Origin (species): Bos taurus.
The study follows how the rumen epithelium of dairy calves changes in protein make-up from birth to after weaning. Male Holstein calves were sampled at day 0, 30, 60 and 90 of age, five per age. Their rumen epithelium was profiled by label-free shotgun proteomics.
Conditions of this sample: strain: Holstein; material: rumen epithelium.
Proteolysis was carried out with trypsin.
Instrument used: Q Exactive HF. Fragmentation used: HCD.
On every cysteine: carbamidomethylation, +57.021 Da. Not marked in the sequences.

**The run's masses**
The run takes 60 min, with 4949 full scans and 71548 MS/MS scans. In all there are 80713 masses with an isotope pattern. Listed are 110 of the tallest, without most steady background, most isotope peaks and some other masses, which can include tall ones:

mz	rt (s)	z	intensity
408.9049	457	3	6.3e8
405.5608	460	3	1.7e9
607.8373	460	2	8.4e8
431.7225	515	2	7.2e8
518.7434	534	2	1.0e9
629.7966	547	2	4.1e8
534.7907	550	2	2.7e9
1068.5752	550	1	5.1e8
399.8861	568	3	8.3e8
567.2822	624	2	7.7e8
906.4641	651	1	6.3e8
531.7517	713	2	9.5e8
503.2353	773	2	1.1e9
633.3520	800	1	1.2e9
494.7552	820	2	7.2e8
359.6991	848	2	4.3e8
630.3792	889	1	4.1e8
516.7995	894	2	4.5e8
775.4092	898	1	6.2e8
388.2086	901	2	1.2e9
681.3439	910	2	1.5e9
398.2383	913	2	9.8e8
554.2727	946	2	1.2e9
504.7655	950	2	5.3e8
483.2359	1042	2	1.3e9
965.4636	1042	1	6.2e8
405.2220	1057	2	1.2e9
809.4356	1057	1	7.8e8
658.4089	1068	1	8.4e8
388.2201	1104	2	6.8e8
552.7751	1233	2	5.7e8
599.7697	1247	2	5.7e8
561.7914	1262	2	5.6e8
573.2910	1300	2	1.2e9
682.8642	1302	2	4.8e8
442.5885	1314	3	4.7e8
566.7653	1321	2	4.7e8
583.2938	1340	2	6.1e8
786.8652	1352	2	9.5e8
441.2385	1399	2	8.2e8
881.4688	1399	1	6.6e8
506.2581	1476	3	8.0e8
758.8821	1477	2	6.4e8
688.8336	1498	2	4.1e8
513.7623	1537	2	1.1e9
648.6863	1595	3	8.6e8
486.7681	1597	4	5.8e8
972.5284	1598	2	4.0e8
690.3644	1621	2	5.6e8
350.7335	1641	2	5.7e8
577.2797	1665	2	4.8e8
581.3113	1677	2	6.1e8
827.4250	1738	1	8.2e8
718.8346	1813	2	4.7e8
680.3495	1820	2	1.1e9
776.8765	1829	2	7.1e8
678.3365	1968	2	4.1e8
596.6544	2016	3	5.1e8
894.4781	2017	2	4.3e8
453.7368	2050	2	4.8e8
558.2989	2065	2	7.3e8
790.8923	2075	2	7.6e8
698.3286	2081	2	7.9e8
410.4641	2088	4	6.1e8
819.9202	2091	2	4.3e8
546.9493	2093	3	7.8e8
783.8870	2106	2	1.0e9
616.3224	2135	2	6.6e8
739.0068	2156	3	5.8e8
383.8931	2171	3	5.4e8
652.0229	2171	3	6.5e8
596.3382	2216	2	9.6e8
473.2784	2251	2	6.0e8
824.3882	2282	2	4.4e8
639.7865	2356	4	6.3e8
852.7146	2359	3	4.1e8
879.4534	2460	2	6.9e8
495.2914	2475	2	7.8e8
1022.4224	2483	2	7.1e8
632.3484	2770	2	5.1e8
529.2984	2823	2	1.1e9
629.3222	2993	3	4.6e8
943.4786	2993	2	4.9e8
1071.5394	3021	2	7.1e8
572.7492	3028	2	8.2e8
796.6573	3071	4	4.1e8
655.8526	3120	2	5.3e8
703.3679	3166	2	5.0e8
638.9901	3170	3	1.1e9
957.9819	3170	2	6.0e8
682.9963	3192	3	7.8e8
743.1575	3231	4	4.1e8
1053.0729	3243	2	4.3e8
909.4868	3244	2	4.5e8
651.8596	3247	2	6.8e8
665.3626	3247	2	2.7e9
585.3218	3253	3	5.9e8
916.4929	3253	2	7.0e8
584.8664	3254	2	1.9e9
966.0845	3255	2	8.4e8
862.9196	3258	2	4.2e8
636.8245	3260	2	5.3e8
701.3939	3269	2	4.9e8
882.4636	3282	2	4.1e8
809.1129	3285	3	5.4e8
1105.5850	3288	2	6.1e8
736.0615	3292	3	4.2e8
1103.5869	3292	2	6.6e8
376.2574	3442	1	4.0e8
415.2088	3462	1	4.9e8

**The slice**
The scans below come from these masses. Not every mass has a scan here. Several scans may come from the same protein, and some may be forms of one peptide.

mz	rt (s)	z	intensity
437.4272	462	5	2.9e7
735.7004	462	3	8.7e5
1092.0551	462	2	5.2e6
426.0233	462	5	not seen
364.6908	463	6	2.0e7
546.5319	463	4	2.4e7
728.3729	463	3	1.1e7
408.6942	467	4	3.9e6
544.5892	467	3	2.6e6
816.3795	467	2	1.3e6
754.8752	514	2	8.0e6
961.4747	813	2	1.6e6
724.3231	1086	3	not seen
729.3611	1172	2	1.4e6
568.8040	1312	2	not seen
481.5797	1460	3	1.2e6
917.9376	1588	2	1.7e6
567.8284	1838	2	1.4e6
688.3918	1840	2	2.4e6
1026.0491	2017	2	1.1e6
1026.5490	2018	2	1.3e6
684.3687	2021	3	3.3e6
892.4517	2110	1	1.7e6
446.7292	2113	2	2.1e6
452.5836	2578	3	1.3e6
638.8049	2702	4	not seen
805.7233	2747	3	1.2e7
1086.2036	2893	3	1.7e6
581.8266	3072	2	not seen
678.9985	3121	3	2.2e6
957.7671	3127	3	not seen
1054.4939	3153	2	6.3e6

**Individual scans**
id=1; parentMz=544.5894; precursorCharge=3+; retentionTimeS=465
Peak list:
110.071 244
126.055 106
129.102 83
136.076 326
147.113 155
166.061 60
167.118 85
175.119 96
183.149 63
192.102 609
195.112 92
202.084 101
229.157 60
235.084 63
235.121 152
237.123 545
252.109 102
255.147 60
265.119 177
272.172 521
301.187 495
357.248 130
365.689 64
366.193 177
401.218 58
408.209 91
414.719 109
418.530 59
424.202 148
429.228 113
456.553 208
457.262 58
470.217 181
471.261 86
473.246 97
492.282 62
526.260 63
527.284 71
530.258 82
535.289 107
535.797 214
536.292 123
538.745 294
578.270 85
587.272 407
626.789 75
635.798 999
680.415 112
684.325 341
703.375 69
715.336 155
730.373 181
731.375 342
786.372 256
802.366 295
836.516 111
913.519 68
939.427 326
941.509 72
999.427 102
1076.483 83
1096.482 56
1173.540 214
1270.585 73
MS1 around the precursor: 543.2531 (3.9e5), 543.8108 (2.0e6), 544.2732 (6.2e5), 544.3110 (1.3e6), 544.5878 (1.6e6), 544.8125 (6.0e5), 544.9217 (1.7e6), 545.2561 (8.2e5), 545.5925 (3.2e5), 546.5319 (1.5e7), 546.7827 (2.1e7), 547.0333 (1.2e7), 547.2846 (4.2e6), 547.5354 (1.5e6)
Assignments:
| m/z | ion |
|---|---|
| 110.071 | immonium H |
| 136.076 | immonium Y |
| 167.118 | PP-CO internal |
| 175.119 | y1 |
| 192.102 | y3-H2O++ |
| 195.112 | PP internal |
| 235.121 | PH internal |
| 237.123 | a2 |
| 255.147 | y2-NH3 |
| 265.119 | b2 |
| 272.172 | y2 |
| 401.218 | y3 |
| 424.202 | y11+++ |
| 456.553 | y12+++ |
| 470.217 | y8++ |
| 530.258 | y4 |
| 538.745 | y9++ |
| 578.270 | y10-H2O++ |
| 587.272 | y10++ |
| 626.789 | y11-H2O++ |
| 635.798 | y11++ |
| 684.325 | y12++ |
| 715.336 | y6 |
| 802.366 | y7 |
| 939.427 | y8 |
| 1076.483 | y9 |
| 1173.540 | y10 |
| 1270.585 | y11 |
What it could be: {"YTPPPHHSGQEEPR": 0.99}

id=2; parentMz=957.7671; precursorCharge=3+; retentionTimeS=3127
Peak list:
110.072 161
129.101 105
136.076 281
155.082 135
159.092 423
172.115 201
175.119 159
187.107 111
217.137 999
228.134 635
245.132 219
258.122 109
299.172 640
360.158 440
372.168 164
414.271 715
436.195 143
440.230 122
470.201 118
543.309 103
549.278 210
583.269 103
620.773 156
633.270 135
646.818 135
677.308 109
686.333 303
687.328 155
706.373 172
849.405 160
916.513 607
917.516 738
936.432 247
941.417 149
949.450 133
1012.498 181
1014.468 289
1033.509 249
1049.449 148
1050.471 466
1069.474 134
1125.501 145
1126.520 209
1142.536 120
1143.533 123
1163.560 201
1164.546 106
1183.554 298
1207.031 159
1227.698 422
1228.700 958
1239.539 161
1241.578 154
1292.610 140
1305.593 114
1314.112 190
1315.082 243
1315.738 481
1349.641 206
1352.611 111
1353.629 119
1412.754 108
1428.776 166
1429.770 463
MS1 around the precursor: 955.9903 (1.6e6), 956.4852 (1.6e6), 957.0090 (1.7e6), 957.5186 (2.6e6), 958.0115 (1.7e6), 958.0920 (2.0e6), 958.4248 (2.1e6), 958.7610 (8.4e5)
Assignments:
| m/z | ion |
|---|---|
| 110.072 | immonium H |
| 136.076 | immonium Y |
| 159.092 | immonium W |
| 175.119 | y1 |
| 217.137 | a2 |
| 245.132 | b2 |
| 360.158 | b3 |
| 436.195 | y3 |
| 549.278 | y4 |
| 686.333 | y5 |
| 849.405 | y6 |
| 936.432 | y7 |
| 941.417 | y14++ |
| 1049.449 | y16++ |
| 1050.471 | y8 |
| 1163.560 | y9 |
| 1207.031 | y19++ |
| 1349.641 | y10 |
What it could be: {"MIDVDSLTDKECDWLNSYHLTCR": 0.99}
Apparently also in the isolation window: INAWNSPTLPIYEPGLK (2+), giving b2 228.134, b3 299.172, y4 414.271, y5 543.309, y6 706.373, y8 916.513, y11 1227.698, y13 1428.776

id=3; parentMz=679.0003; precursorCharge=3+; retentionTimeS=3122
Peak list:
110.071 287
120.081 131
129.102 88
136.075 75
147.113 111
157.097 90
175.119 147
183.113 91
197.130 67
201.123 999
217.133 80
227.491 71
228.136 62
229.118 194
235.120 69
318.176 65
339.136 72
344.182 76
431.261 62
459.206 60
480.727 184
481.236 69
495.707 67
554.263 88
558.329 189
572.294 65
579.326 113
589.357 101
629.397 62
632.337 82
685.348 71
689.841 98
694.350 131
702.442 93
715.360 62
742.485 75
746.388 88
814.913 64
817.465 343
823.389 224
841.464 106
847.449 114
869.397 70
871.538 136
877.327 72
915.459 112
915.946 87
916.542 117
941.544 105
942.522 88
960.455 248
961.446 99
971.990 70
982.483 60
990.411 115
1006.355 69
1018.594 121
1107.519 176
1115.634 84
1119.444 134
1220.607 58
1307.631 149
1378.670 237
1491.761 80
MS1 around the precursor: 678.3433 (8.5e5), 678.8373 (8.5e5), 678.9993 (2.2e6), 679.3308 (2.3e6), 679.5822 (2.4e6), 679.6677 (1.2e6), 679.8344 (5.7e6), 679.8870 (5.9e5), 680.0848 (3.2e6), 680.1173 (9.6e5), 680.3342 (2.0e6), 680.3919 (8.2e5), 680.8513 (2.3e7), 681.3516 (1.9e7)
Assignments:
| m/z | ion |
|---|---|
| 110.071 | immonium H |
| 120.081 | immonium F |
| 129.102 | y1-H2O |
| 136.075 | immonium Y |
| 147.113 | y1 |
| 344.182 | LTE internal |
| 459.206 | DLTE internal |
| 495.707 | b8++ |
| 572.294 | y10-NH3++ |
| 589.357 | y5 |
| 702.442 | y6 |
| 715.360 | b6 |
| 817.465 | y7 |
| 916.542 | y8 |
| 961.446 | y16++ |
| 990.411 | b8 |
| 1119.444 | b9 |
What it could be: {"IPHFGYCDEVDLTELVK": 0.99}

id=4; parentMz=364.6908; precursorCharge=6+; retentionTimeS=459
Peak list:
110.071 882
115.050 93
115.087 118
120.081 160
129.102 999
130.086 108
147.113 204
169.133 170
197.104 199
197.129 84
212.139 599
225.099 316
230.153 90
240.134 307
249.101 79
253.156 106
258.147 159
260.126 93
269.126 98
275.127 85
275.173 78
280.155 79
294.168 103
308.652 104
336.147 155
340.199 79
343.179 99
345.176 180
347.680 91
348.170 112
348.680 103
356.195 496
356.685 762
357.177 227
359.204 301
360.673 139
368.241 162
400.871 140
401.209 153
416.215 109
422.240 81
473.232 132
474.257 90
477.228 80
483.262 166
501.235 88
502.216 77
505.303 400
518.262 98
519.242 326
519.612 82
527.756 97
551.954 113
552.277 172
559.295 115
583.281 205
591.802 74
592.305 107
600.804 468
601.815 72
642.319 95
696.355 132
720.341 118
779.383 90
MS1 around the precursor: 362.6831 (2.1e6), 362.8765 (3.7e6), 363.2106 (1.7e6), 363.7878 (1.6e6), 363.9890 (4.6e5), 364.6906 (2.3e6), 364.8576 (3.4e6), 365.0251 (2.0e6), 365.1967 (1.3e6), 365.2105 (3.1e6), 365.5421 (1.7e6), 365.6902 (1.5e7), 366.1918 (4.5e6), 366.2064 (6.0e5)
Assignments:
| m/z | ion |
|---|---|
| 110.071 | immonium H |
| 115.050 | b2 |
| 120.081 | immonium F |
| 129.102 | y1-H2O |
| 130.086 | y1-NH3 |
| 147.113 | y1 |
| 258.147 | y2-NH3 |
| 269.126 | b4-H2O |
| 275.173 | y2 |
| 280.155 | y4++ |
| 345.176 | TKD internal |
| 348.680 | y5++ |
| 400.871 | y10+++ |
| 401.209 | y10+++ 13C |
| 416.215 | ATKD internal |
| 422.240 | y3 |
| 483.262 | b10-H2O++ |
| 519.612 | y13+++ |
| 551.954 | y14+++ |
| 552.277 | y9++ |
| 559.295 | y4 |
| 600.804 | y10++ |
| 696.355 | y5 |
What it could be: {"GGATKDPVEKPGNVHHHFQK": 0.90, "ETRNPVERPGNVHHHFQK at M+1": 0.10}

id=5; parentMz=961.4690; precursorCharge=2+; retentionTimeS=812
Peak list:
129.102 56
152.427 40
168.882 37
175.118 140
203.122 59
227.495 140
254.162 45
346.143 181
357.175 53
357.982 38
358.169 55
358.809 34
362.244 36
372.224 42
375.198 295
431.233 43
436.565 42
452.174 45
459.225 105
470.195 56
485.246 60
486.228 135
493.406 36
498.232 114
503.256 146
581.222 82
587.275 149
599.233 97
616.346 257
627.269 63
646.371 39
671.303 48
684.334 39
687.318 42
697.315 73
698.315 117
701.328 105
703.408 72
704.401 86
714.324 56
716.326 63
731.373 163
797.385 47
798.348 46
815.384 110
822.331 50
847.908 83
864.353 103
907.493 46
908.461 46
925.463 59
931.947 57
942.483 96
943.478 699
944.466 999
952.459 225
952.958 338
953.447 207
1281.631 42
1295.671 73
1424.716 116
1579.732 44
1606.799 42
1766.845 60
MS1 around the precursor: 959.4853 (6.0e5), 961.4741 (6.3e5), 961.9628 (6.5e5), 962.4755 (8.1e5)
Assignments:
| m/z | ion |
|---|---|
| 175.118 | y1 |
| 254.162 | b2 |
| 498.232 | b4 |
| 627.269 | b5 |
| 943.478 | y11 |
| 952.459 | precursor-H2O++ |
| 952.958 | precursor-NH3++ |
| 1295.671 | y15 |
| 1424.716 | y16 |
| 1579.732 | b17 |
What it could be: {"RPEDESPPAAAATSGAAPAR": 0.90}

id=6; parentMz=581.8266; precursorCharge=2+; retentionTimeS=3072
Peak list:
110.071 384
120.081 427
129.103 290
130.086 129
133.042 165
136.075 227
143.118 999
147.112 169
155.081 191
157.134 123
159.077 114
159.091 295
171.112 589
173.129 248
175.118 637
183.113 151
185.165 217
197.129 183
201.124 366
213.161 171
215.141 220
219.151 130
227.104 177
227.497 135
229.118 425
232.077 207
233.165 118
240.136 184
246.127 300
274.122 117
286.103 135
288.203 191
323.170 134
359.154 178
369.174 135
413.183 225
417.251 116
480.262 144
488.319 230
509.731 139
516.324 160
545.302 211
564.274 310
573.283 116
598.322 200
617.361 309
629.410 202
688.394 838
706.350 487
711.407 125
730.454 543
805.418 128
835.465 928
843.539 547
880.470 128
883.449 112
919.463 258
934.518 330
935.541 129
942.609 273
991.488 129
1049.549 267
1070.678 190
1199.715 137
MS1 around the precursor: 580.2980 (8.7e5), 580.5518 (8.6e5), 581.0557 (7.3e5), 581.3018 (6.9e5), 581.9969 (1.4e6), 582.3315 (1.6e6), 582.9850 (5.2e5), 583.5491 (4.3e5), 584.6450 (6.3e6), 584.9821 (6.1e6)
Assignments:
| m/z | ion |
|---|---|
| 120.081 | immonium F |
| 175.118 | y1 |
| 201.124 | a2 |
| 229.118 | b2 |
| 288.203 | y2 |
| 488.319 | y4 |
| 617.361 | y5 |
| 688.394 | y6 |
| 835.465 | y7 |
| 1049.549 | y9 |
What it could be: {"LDVFAESLIR": 0.99}

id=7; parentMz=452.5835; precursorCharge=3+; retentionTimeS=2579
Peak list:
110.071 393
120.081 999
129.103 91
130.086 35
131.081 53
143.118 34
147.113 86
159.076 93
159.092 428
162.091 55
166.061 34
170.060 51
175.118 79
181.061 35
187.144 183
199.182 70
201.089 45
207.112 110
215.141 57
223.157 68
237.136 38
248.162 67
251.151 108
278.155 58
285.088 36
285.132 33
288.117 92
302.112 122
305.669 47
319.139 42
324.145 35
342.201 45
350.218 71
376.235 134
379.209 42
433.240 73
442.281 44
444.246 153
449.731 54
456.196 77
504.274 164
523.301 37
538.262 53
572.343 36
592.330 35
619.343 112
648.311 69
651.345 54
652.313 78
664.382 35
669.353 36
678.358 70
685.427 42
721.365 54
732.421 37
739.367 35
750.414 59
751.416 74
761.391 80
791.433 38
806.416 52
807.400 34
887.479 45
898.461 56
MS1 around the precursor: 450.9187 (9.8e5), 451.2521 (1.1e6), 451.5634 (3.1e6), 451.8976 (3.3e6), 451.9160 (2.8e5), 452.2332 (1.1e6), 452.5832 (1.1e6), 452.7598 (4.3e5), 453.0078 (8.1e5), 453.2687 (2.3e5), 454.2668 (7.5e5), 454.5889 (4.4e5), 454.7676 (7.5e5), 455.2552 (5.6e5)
Assignments:
| m/z | ion |
|---|---|
| 110.071 | immonium H |
| 120.081 | immonium F |
| 129.103 | y1-H2O |
| 130.086 | y1-NH3 |
| 147.113 | y1 |
| 248.162 | y2 |
| 305.669 | b5++ |
| 376.235 | b3 |
| 433.240 | y4 |
| 504.274 | y5 |
| 523.301 | b4 |
| 592.330 | b5-H2O |
| 721.365 | b6-H2O |
| 739.367 | b6 |
What it could be: {"(+26)-VLHFSEIAANTK": 0.85}

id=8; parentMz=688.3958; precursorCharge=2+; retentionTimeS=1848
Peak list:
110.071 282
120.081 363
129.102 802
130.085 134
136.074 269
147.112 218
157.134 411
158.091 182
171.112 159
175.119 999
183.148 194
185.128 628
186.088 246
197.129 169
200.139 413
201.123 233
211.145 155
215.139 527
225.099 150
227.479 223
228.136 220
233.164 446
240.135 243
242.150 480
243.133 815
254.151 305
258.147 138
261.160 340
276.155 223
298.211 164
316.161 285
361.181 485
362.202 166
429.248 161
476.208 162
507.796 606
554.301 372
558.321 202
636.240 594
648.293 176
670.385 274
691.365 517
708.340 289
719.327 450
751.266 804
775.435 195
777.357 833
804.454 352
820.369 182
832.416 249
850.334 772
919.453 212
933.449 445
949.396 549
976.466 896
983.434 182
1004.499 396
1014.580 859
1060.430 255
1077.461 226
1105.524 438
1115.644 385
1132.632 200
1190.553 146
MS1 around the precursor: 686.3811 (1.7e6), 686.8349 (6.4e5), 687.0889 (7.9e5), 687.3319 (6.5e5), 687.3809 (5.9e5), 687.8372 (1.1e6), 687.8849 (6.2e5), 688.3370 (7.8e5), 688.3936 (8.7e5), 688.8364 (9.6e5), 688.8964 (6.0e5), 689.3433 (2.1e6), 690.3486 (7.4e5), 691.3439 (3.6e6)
Assignments:
| m/z | ion |
|---|---|
| 110.071 | immonium H |
| 120.081 | immonium F |
| 158.091 | y1-NH3 |
| 175.119 | y1 |
| 233.164 | a2 |
| 261.160 | b2 |
| 362.202 | b3 |
| 507.796 | y8++ |
| 554.301 | y4 |
| 558.321 | y9++ |
| 691.365 | y5 |
| 804.454 | y6 |
| 1014.580 | y8 |
| 1115.644 | y9 |
What it could be: {"IFTPLLHHIER": 0.99}

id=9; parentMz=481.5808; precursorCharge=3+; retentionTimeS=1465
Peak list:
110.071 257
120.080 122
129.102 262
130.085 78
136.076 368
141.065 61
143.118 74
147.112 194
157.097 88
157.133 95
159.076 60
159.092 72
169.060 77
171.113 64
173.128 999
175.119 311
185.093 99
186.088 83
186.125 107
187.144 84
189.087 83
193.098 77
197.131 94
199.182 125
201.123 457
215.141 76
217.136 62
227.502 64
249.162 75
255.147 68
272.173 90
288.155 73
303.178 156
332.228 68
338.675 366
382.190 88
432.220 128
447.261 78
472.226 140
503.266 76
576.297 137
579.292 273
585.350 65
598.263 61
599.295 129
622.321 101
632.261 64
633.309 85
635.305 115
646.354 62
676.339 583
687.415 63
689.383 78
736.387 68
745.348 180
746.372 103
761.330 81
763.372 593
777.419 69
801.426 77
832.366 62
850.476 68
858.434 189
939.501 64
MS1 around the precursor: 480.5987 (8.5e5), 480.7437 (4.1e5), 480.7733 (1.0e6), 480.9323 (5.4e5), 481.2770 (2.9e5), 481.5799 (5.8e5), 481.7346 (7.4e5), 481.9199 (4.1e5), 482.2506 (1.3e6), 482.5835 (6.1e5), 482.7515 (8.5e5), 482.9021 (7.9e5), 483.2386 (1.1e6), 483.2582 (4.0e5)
Assignments:
| m/z | ion |
|---|---|
| 110.071 | immonium H |
| 129.102 | y1-H2O |
| 130.085 | y1-NH3 |
| 147.112 | y1 |
| 173.128 | a2 |
| 186.125 | y2-H2O |
| 201.123 | b2 |
| 472.226 | y4 |
| 632.261 | y5 |
| 745.348 | y6 |
| 858.434 | y7 |
What it could be: {"ISGNNVIICHMGK": 0.99}

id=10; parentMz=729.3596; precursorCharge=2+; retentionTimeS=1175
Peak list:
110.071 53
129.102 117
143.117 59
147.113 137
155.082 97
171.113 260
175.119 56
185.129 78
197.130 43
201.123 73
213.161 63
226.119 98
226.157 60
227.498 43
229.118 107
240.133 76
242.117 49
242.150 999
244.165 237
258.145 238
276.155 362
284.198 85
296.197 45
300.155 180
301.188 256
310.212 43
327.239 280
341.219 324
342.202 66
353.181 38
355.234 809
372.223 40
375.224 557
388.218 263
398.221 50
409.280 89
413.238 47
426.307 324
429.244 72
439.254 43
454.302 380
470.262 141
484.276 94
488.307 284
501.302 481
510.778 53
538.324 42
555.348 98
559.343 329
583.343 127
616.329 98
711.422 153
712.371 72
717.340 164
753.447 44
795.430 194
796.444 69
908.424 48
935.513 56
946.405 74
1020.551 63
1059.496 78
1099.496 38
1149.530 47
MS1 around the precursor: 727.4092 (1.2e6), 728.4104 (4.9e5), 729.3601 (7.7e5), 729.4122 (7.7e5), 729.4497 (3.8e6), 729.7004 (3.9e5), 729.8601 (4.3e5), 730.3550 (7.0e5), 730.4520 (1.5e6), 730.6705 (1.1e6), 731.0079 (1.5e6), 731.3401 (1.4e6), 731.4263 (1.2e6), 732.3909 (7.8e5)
Assignments:
| m/z | ion |
|---|---|
| 129.102 | y1-H2O |
| 143.117 | a2 |
| 147.113 | y1 |
| 171.113 | b2 |
| 258.145 | y2-H2O |
| 276.155 | y2 |
| 300.155 | b3 |
| 717.340 | y6 |
| 946.405 | y8 |
| 1059.496 | y9 |
What it could be: {"VAEVLNDPENTEK": 0.99}

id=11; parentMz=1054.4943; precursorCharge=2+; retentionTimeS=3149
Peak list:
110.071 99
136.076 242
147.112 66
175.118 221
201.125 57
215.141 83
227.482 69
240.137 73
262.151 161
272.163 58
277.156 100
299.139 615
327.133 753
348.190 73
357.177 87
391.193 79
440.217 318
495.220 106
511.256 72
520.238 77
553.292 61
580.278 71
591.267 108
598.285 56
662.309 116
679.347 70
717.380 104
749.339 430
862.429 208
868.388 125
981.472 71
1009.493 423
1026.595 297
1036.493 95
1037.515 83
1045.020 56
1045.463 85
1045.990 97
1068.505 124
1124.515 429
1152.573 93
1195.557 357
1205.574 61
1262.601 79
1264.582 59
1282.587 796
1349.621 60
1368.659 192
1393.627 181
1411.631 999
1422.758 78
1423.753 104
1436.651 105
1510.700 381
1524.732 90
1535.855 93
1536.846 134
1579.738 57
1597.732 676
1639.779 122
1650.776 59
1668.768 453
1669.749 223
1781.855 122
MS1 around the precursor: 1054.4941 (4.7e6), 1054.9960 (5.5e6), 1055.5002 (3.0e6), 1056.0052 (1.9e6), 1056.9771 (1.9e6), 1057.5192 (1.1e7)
Assignments:
| m/z | ion |
|---|---|
| 136.076 | immonium Y |
| 175.118 | y1 |
| 201.125 | IS internal |
| 262.151 | y2 |
| 277.156 | YL internal |
| 299.139 | a2 |
| 327.133 | b2 |
| 348.190 | YLA internal |
| 391.193 | y3 |
| 440.217 | b3 |
| 511.256 | b4 |
| 520.238 | y4 |
| 580.278 | b5-H2O |
| 591.267 | y5 |
| 598.285 | b5 |
| 662.309 | y6 |
| 679.347 | b6-H2O |
| 749.339 | y7 |
| 862.429 | y8 |
| 1009.493 | y9 |
| 1124.515 | y10 |
| 1195.557 | y11 |
| 1264.582 | y12-H2O |
| 1282.587 | y12 |
| 1393.627 | y13-H2O |
| 1411.631 | y13 |
| 1510.700 | y14 |
| 1597.732 | y15 |
| 1668.768 | y16 |
| 1781.855 | y17 |
What it could be: {"YYLASVESADFISAAEESR": 0.99}

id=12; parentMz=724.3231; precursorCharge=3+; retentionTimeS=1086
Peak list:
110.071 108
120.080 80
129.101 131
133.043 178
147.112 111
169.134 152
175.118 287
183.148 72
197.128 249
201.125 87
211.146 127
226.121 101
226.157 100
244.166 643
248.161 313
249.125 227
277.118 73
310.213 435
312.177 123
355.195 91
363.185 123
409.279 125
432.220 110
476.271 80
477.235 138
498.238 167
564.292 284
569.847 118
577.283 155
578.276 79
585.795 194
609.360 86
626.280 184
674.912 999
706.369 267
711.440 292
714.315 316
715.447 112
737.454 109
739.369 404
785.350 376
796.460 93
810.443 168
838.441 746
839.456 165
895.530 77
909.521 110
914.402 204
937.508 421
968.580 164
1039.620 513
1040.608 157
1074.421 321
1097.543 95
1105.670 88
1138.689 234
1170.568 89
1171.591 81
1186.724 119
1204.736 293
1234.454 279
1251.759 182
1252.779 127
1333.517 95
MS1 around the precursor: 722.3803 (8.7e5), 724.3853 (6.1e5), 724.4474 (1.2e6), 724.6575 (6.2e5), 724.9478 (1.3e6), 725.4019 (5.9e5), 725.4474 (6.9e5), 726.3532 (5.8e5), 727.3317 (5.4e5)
Assignments:
| m/z | ion |
|---|---|
| 110.071 | immonium H |
| 133.043 | immonium C(cam) |
| 175.118 | y1 |
| 312.177 | y2 |
| 498.238 | y4 |
| 626.280 | b5 |
| 714.315 | y6 |
| 739.369 | b6 |
| 785.350 | y7 |
| 810.443 | a7 |
| 838.441 | b7 |
| 914.402 | y8 |
| 937.508 | b8 |
| 1074.421 | y9 |
| 1097.543 | b9 |
| 1234.454 | y10 |
| 1333.517 | y11 |
What it could be: {"RPQEDLVVCCEASEGEHR": 0.99}

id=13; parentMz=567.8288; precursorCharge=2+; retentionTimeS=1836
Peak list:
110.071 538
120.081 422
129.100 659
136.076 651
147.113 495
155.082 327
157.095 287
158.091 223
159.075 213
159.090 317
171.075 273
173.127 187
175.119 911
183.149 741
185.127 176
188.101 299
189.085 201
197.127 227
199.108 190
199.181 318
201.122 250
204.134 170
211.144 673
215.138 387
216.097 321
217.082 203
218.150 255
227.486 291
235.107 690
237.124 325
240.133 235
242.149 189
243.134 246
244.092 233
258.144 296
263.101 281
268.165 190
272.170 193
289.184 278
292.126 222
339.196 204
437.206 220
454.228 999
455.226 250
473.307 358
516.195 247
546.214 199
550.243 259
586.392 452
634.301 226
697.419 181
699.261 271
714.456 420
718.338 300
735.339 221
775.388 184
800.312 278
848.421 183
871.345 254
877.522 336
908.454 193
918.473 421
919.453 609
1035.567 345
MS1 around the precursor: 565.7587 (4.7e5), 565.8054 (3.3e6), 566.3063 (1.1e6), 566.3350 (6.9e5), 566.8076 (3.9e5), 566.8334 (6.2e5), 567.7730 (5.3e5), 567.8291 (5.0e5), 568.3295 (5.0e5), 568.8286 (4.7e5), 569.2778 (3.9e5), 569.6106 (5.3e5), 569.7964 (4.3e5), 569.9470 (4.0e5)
Assignments:
| m/z | ion |
|---|---|
| 129.100 | a2 |
| 136.076 | immonium Y |
| 147.113 | y1 |
| 157.095 | b2 |
| 201.122 | y2-NH3 |
| 218.150 | y2 |
| 240.133 | b3-H2O |
| 258.144 | b3 |
| 289.184 | y3 |
| 473.307 | y5 |
| 586.392 | y6 |
| 697.419 | y7-NH3 |
| 714.456 | y7 |
| 877.522 | y8 |
| 1035.567 | y10 |
What it could be: {"VGTYQLAIAAK": 0.99}

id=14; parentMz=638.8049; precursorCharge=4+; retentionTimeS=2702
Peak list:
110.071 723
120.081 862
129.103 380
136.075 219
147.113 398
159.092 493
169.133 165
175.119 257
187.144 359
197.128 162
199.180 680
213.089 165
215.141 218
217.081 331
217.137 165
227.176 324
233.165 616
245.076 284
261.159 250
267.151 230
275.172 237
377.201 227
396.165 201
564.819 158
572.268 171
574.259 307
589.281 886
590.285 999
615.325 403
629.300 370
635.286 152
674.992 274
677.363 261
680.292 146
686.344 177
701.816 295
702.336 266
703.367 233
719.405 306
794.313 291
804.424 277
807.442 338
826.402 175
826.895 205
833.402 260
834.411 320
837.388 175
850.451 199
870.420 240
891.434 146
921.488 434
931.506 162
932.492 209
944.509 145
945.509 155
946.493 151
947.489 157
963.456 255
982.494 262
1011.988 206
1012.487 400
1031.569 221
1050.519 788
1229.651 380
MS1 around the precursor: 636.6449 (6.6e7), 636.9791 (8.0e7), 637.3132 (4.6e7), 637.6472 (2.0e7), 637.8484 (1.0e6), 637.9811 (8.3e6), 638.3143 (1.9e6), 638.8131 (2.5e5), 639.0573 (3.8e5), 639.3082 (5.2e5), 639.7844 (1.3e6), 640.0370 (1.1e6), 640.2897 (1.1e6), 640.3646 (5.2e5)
Assignments:
| m/z | ion |
|---|---|
| 110.071 | immonium H |
| 120.081 | immonium F |
| 159.092 | immonium W |
| 175.119 | y1 |
| 187.144 | a2 |
| 197.128 | b2-H2O |
| 215.141 | b2 |
| 396.165 | GNSH internal |
| 615.325 | y10++ |
| 674.992 | y17+++ |
| 701.816 | b13-H2O++ |
| 807.442 | y6 |
| 833.402 | y14-NH3++ |
| 870.420 | y15++ |
| 944.509 | y7 |
| 945.509 | y7 13C |
| 963.456 | y16++ |
| 1011.988 | y17++ |
| 1012.487 | y17++ 13C |
| 1229.651 | y10 |
What it could be: {"LTDEAPWGNSHDPSTHFCLVLR": 0.90}

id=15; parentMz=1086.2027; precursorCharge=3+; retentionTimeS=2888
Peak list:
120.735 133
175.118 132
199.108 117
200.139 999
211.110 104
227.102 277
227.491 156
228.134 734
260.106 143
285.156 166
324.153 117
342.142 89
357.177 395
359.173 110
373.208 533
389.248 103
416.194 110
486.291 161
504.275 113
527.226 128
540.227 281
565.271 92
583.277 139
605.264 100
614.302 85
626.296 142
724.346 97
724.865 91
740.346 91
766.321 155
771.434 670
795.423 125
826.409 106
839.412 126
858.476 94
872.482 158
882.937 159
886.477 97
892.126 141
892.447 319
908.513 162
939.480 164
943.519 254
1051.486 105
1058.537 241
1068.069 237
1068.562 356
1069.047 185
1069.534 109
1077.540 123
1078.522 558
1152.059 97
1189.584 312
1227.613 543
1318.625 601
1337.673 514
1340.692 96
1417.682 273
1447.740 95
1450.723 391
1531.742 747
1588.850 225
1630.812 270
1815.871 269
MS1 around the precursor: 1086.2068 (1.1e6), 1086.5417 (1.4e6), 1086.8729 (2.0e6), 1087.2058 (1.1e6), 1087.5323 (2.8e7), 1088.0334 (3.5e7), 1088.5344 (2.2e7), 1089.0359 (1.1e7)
Assignments:
| m/z | ion |
|---|---|
| 200.139 | a2 |
| 211.110 | b2-NH3 |
| 228.134 | b2 |
| 324.153 | PEP internal |
| 357.177 | b3 |
| 373.208 | y3 |
| 486.291 | y4 |
| 540.227 | PPESE internal |
| 565.271 | b5-H2O |
| 583.277 | b5 |
| 614.302 | y11++ |
| 886.477 | y8 |
| 1068.069 | y19++ |
| 1068.562 | y19++ 13C |
| 1227.613 | y11 |
| 1337.673 | y24++ |
| 1340.692 | y12 |
| 1450.723 | y26++ |
What it could be: {"NIEPEPPESEPPTKLEELPEDEASLLPEK": 0.90}

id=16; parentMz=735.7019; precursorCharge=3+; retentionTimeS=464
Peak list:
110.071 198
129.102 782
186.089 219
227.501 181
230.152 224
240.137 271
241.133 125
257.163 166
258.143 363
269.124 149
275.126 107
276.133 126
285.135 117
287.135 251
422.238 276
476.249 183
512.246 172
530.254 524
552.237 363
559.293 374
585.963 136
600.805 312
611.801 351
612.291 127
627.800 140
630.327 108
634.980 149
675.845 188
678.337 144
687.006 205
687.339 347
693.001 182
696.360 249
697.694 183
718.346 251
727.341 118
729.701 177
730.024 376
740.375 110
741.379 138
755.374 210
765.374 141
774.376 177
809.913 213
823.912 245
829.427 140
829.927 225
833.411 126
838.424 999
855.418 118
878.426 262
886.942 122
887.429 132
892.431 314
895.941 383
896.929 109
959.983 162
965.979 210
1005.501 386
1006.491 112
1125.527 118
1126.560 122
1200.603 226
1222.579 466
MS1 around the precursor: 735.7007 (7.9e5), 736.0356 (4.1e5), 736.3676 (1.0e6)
Assignments: nothing assigned
What it could be: unknown

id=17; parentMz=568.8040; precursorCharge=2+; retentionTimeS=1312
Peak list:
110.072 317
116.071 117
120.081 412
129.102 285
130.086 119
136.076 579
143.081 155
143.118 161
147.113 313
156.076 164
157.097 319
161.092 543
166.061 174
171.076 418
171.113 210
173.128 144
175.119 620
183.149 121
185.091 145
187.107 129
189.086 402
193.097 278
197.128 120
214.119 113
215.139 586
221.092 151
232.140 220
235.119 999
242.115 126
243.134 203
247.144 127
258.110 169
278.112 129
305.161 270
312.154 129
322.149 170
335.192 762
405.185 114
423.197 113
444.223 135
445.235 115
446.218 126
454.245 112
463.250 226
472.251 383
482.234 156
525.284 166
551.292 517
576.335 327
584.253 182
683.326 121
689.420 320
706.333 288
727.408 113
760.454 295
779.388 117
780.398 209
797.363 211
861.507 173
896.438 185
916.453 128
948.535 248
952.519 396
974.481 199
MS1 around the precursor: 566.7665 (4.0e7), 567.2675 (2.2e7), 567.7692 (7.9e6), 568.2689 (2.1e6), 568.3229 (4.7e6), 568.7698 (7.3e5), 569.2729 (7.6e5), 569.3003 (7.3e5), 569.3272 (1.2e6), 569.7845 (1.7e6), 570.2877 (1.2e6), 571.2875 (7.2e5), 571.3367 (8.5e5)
Assignments:
| m/z | ion |
|---|---|
| 157.097 | a2 |
| 175.119 | y1 |
| 185.091 | b2 |
| 232.140 | y2 |
| 444.223 | y4 |
| 525.284 | y10++ |
| 727.408 | y7 |
| 952.519 | y9 |
What it could be: {"SPPQALVPN(deam)GR": 0.55}

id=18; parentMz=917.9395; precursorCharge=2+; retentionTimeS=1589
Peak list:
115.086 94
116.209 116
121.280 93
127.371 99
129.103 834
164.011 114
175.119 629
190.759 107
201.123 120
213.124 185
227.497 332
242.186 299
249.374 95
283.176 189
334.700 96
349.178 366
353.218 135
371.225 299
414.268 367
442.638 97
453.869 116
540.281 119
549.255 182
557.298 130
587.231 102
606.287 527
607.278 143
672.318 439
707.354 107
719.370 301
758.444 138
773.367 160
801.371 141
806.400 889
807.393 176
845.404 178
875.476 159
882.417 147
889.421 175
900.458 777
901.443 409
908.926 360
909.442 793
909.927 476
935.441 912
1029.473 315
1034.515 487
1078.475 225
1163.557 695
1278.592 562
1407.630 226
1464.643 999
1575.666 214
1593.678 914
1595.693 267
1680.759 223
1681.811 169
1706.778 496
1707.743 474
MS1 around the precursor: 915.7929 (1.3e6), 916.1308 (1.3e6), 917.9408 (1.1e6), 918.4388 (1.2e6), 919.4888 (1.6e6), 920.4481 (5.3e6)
Assignments:
| m/z | ion |
|---|---|
| 175.119 | y1 |
| 201.123 | SL internal |
| 242.186 | b2 |
| 349.178 | y3 |
| 353.218 | b3-H2O |
| 371.225 | b3 |
| 549.255 | y5 |
| 557.298 | b5 |
| 606.287 | y6 |
| 672.318 | b6 |
| 719.370 | y7 |
| 773.367 | a7 |
| 801.371 | b7 |
| 806.400 | y8 |
| 882.417 | b8-H2O |
| 908.926 | precursor-H2O++ |
| 935.441 | y9 |
| 1029.473 | b9 |
| 1034.515 | y10 |
| 1163.557 | y11 |
| 1278.592 | y12 |
| 1407.630 | y13 |
| 1464.643 | y14 |
| 1575.666 | y15-H2O |
| 1593.678 | y15 |
| 1706.778 | y16 |
What it could be: {"KLEGEDEVESLGAESSR": 0.99}

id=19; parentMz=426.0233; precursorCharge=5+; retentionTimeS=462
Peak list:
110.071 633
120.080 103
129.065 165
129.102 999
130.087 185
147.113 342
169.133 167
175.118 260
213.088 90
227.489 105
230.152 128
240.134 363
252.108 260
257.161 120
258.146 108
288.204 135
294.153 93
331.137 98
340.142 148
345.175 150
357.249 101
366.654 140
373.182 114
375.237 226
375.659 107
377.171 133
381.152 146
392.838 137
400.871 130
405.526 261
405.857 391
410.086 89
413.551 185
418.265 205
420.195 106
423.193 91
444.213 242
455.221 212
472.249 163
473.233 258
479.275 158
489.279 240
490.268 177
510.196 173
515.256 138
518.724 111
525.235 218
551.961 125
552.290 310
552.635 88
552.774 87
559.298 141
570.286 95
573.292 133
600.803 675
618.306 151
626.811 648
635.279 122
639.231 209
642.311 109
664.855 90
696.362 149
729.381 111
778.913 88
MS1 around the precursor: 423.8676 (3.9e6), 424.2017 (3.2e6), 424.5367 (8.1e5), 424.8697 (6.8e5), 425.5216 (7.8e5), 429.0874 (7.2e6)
Relative to scan 4, this peptide measures about 57.02 Da lighter. The peaks in common include that scan's y1, y4, y5, y10++, y10+++ and y14+++.
Assignments:
| m/z | ion |
|---|---|
| 110.071 | immonium H |
| 120.080 | immonium F |
| 129.065 | b2 |
| 129.102 | y1-H2O |
| 130.087 | y1-NH3 |
| 147.113 | y1 |
| 257.161 | y2-H2O |
| 258.146 | y2-NH3 |
| 345.175 | TKD internal |
| 400.871 | y10+++ |
| 455.221 | b5-H2O |
| 473.233 | b5 |
| 515.256 | y8-NH3++ |
| 551.961 | y14+++ |
| 559.298 | y4 |
| 570.286 | b6 |
| 600.803 | y10++ |
| 642.311 | PGNVHH internal |
| 664.855 | y11++ |
| 696.362 | y5 |
| 729.381 | y12++ |
| 778.913 | y13++ |
What it could be: {"GATKDPVEKPGNVHHHFQK": 0.99}

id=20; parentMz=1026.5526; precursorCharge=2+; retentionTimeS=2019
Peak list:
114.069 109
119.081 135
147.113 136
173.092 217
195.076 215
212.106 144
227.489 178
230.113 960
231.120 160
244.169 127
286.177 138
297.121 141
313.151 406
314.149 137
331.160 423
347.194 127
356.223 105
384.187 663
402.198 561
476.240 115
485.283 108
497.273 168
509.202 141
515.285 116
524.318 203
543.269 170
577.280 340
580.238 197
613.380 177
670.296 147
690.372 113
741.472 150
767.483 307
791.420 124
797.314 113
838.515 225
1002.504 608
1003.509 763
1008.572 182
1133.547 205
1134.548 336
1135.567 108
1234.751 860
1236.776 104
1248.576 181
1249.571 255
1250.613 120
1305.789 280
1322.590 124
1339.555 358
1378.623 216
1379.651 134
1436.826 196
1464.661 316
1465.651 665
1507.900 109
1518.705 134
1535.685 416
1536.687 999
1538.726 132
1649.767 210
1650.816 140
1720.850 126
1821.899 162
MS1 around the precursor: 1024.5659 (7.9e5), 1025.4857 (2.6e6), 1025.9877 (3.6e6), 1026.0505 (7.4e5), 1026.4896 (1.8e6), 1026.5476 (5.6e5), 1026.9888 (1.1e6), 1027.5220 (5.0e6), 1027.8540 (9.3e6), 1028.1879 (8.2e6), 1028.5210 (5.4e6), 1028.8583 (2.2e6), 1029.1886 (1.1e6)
Assignments:
| m/z | ion |
|---|---|
| 147.113 | y1 |
| 244.169 | y2 |
| 297.121 | b3-NH3 |
| 314.149 | b3 |
| 767.483 | y7 |
| 838.515 | y8 |
| 1234.751 | y12 |
| 1305.789 | y13 |
| 1436.826 | y14 |
What it could be: {"QGQETAMAPSLVAPALNKPK at M+1": 0.80}

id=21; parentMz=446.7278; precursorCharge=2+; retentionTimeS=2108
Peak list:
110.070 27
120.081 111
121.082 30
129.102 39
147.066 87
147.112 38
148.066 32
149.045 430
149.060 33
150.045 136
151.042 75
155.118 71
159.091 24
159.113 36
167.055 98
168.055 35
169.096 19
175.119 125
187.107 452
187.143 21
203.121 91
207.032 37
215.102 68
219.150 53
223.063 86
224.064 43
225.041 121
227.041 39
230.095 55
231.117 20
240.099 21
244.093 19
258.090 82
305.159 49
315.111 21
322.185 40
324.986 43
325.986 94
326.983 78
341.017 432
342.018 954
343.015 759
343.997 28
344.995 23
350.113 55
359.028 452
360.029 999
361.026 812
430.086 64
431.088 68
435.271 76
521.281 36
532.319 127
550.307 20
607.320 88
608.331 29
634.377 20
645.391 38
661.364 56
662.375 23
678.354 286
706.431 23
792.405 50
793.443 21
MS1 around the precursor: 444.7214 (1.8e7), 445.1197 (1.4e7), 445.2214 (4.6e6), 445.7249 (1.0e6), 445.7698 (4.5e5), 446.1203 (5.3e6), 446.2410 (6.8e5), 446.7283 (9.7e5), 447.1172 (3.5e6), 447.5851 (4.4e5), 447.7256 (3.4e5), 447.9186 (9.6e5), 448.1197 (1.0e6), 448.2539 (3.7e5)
Assignments:
| m/z | ion |
|---|---|
| 120.081 | immonium F |
| 121.082 | immonium F 13C |
| 175.119 | y1 |
| 187.107 | a2 |
| 215.102 | b2 |
| 305.159 | y2-NH3 |
| 322.185 | y2 |
| 435.271 | y3 |
| 607.320 | y5 |
| 678.354 | y6 |
What it could be: {"DVAGDIFR": 0.99}

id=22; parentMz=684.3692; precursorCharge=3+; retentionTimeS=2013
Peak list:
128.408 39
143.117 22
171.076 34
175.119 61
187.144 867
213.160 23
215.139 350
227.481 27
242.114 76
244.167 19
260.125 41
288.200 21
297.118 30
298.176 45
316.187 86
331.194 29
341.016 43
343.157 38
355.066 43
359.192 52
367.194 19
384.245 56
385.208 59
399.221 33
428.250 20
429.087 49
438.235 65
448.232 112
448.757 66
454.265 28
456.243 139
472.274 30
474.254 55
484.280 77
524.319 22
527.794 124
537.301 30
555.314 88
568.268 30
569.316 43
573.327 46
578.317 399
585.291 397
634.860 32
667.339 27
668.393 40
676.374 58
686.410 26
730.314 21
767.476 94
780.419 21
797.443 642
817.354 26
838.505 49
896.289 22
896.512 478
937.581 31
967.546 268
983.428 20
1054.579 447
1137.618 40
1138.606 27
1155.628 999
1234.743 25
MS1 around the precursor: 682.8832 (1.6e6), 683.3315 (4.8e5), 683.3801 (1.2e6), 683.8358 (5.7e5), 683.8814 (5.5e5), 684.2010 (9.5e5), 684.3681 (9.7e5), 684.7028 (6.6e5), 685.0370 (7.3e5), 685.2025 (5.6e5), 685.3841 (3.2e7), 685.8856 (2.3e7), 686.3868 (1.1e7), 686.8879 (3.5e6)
Assignments:
| m/z | ion |
|---|---|
| 244.167 | y2 |
| 297.118 | b3-NH3 |
| 384.245 | y7++ |
| 767.476 | y7 |
| 817.354 | b8 |
| 838.505 | y8 |
| 937.581 | y9 |
| 983.428 | b10-H2O |
| 1234.743 | y12 |
What it could be: {"QGQETAMAPSLVAPALNKPK": 0.90}

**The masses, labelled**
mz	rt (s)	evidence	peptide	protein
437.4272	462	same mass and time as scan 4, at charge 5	GGATKDPVEKPGNVHHHFQK	Serpin domain-containing protein (E1B8B5)
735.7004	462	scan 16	not assigned	-
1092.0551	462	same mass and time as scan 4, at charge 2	GGATKDPVEKPGNVHHHFQK	Serpin domain-containing protein (E1B8B5)
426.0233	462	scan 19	GATKDPVEKPGNVHHHFQK	Serpin domain-containing protein (E1B8B5)
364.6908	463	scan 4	GGATKDPVEKPGNVHHHFQK	Serpin domain-containing protein (E1B8B5)
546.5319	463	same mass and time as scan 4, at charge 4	GGATKDPVEKPGNVHHHFQK	Serpin domain-containing protein (E1B8B5)
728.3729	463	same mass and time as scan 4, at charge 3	GGATKDPVEKPGNVHHHFQK	Serpin domain-containing protein (E1B8B5)
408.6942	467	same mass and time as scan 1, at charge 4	YTPPPHHSGQEEPR	NDUFS5
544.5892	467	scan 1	YTPPPHHSGQEEPR	NDUFS5
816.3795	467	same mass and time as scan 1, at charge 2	YTPPPHHSGQEEPR	NDUFS5
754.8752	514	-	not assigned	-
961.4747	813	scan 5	RPEDESPPAAAATSGAAPAR	PAWR
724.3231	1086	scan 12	RPQEDLVVCCEASEGEHR	TMEM79
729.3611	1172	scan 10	VAEVLNDPENTEK	KLC1
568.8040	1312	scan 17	SPPQALVPN(deam)GR (uncertain)	TMEM79, if the peptide is right
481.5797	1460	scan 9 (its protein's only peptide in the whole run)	ISGNNVIICHMGK	LOC790886 protein (A6QPD4) (rests on one peptide)
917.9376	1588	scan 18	KLEGEDEVESLGAESSR	TMEM79
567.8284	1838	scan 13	VGTYQLAIAAK	MRI1
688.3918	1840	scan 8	IFTPLLHHIER	G6PD
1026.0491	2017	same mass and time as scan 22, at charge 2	QGQETAMAPSLVAPALNKPK	MAPRE1
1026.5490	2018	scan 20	QGQETAMAPSLVAPALNKPK at M+1 (uncertain)	MAPRE1, if the peptide is right
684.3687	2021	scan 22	QGQETAMAPSLVAPALNKPK	MAPRE1
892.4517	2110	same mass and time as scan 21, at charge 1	DVAGDIFR	G6PD
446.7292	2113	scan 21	DVAGDIFR	G6PD
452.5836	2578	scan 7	(+26)-VLHFSEIAANTK	Serpin domain-containing protein (E1B8B5)
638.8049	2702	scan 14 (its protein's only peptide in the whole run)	LTDEAPWGNSHDPSTHFCLVLR	STAP2 (rests on one peptide)
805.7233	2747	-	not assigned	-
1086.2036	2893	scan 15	NIEPEPPESEPPTKLEELPEDEASLLPEK	TMEM79
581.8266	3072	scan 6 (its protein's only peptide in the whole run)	LDVFAESLIR	ATP6V1C2 (rests on one peptide)
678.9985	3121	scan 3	IPHFGYCDEVDLTELVK	DBT
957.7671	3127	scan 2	MIDVDSLTDKECDWLNSYHLTCR	XPNPEP1
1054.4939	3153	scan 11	YYLASVESADFISAAEESR	Serpin domain-containing protein (E1B8B5)

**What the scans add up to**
- Scans 4, 7, 11 and 19: 4 peptides of Serpin domain-containing protein (LOC519132, E1B8B5). These scans cover residues 56-87 and 126-144 of its 389 residues.
- Scans 8 and 21: 2 peptides of Glucose-6-phosphate 1-dehydrogenase (G6PD, A0AAA9SCJ6). These scans cover residues 445-452 and 534-544 of its 585 residues.
- Scans 12, 15 and 18: 3 peptides of Transmembrane protein 79 (TMEM79, Q5E9U3). These scans cover residues 32-48, 96-124 and 140-157 of its 395 residues. Scan 17 may belong here too.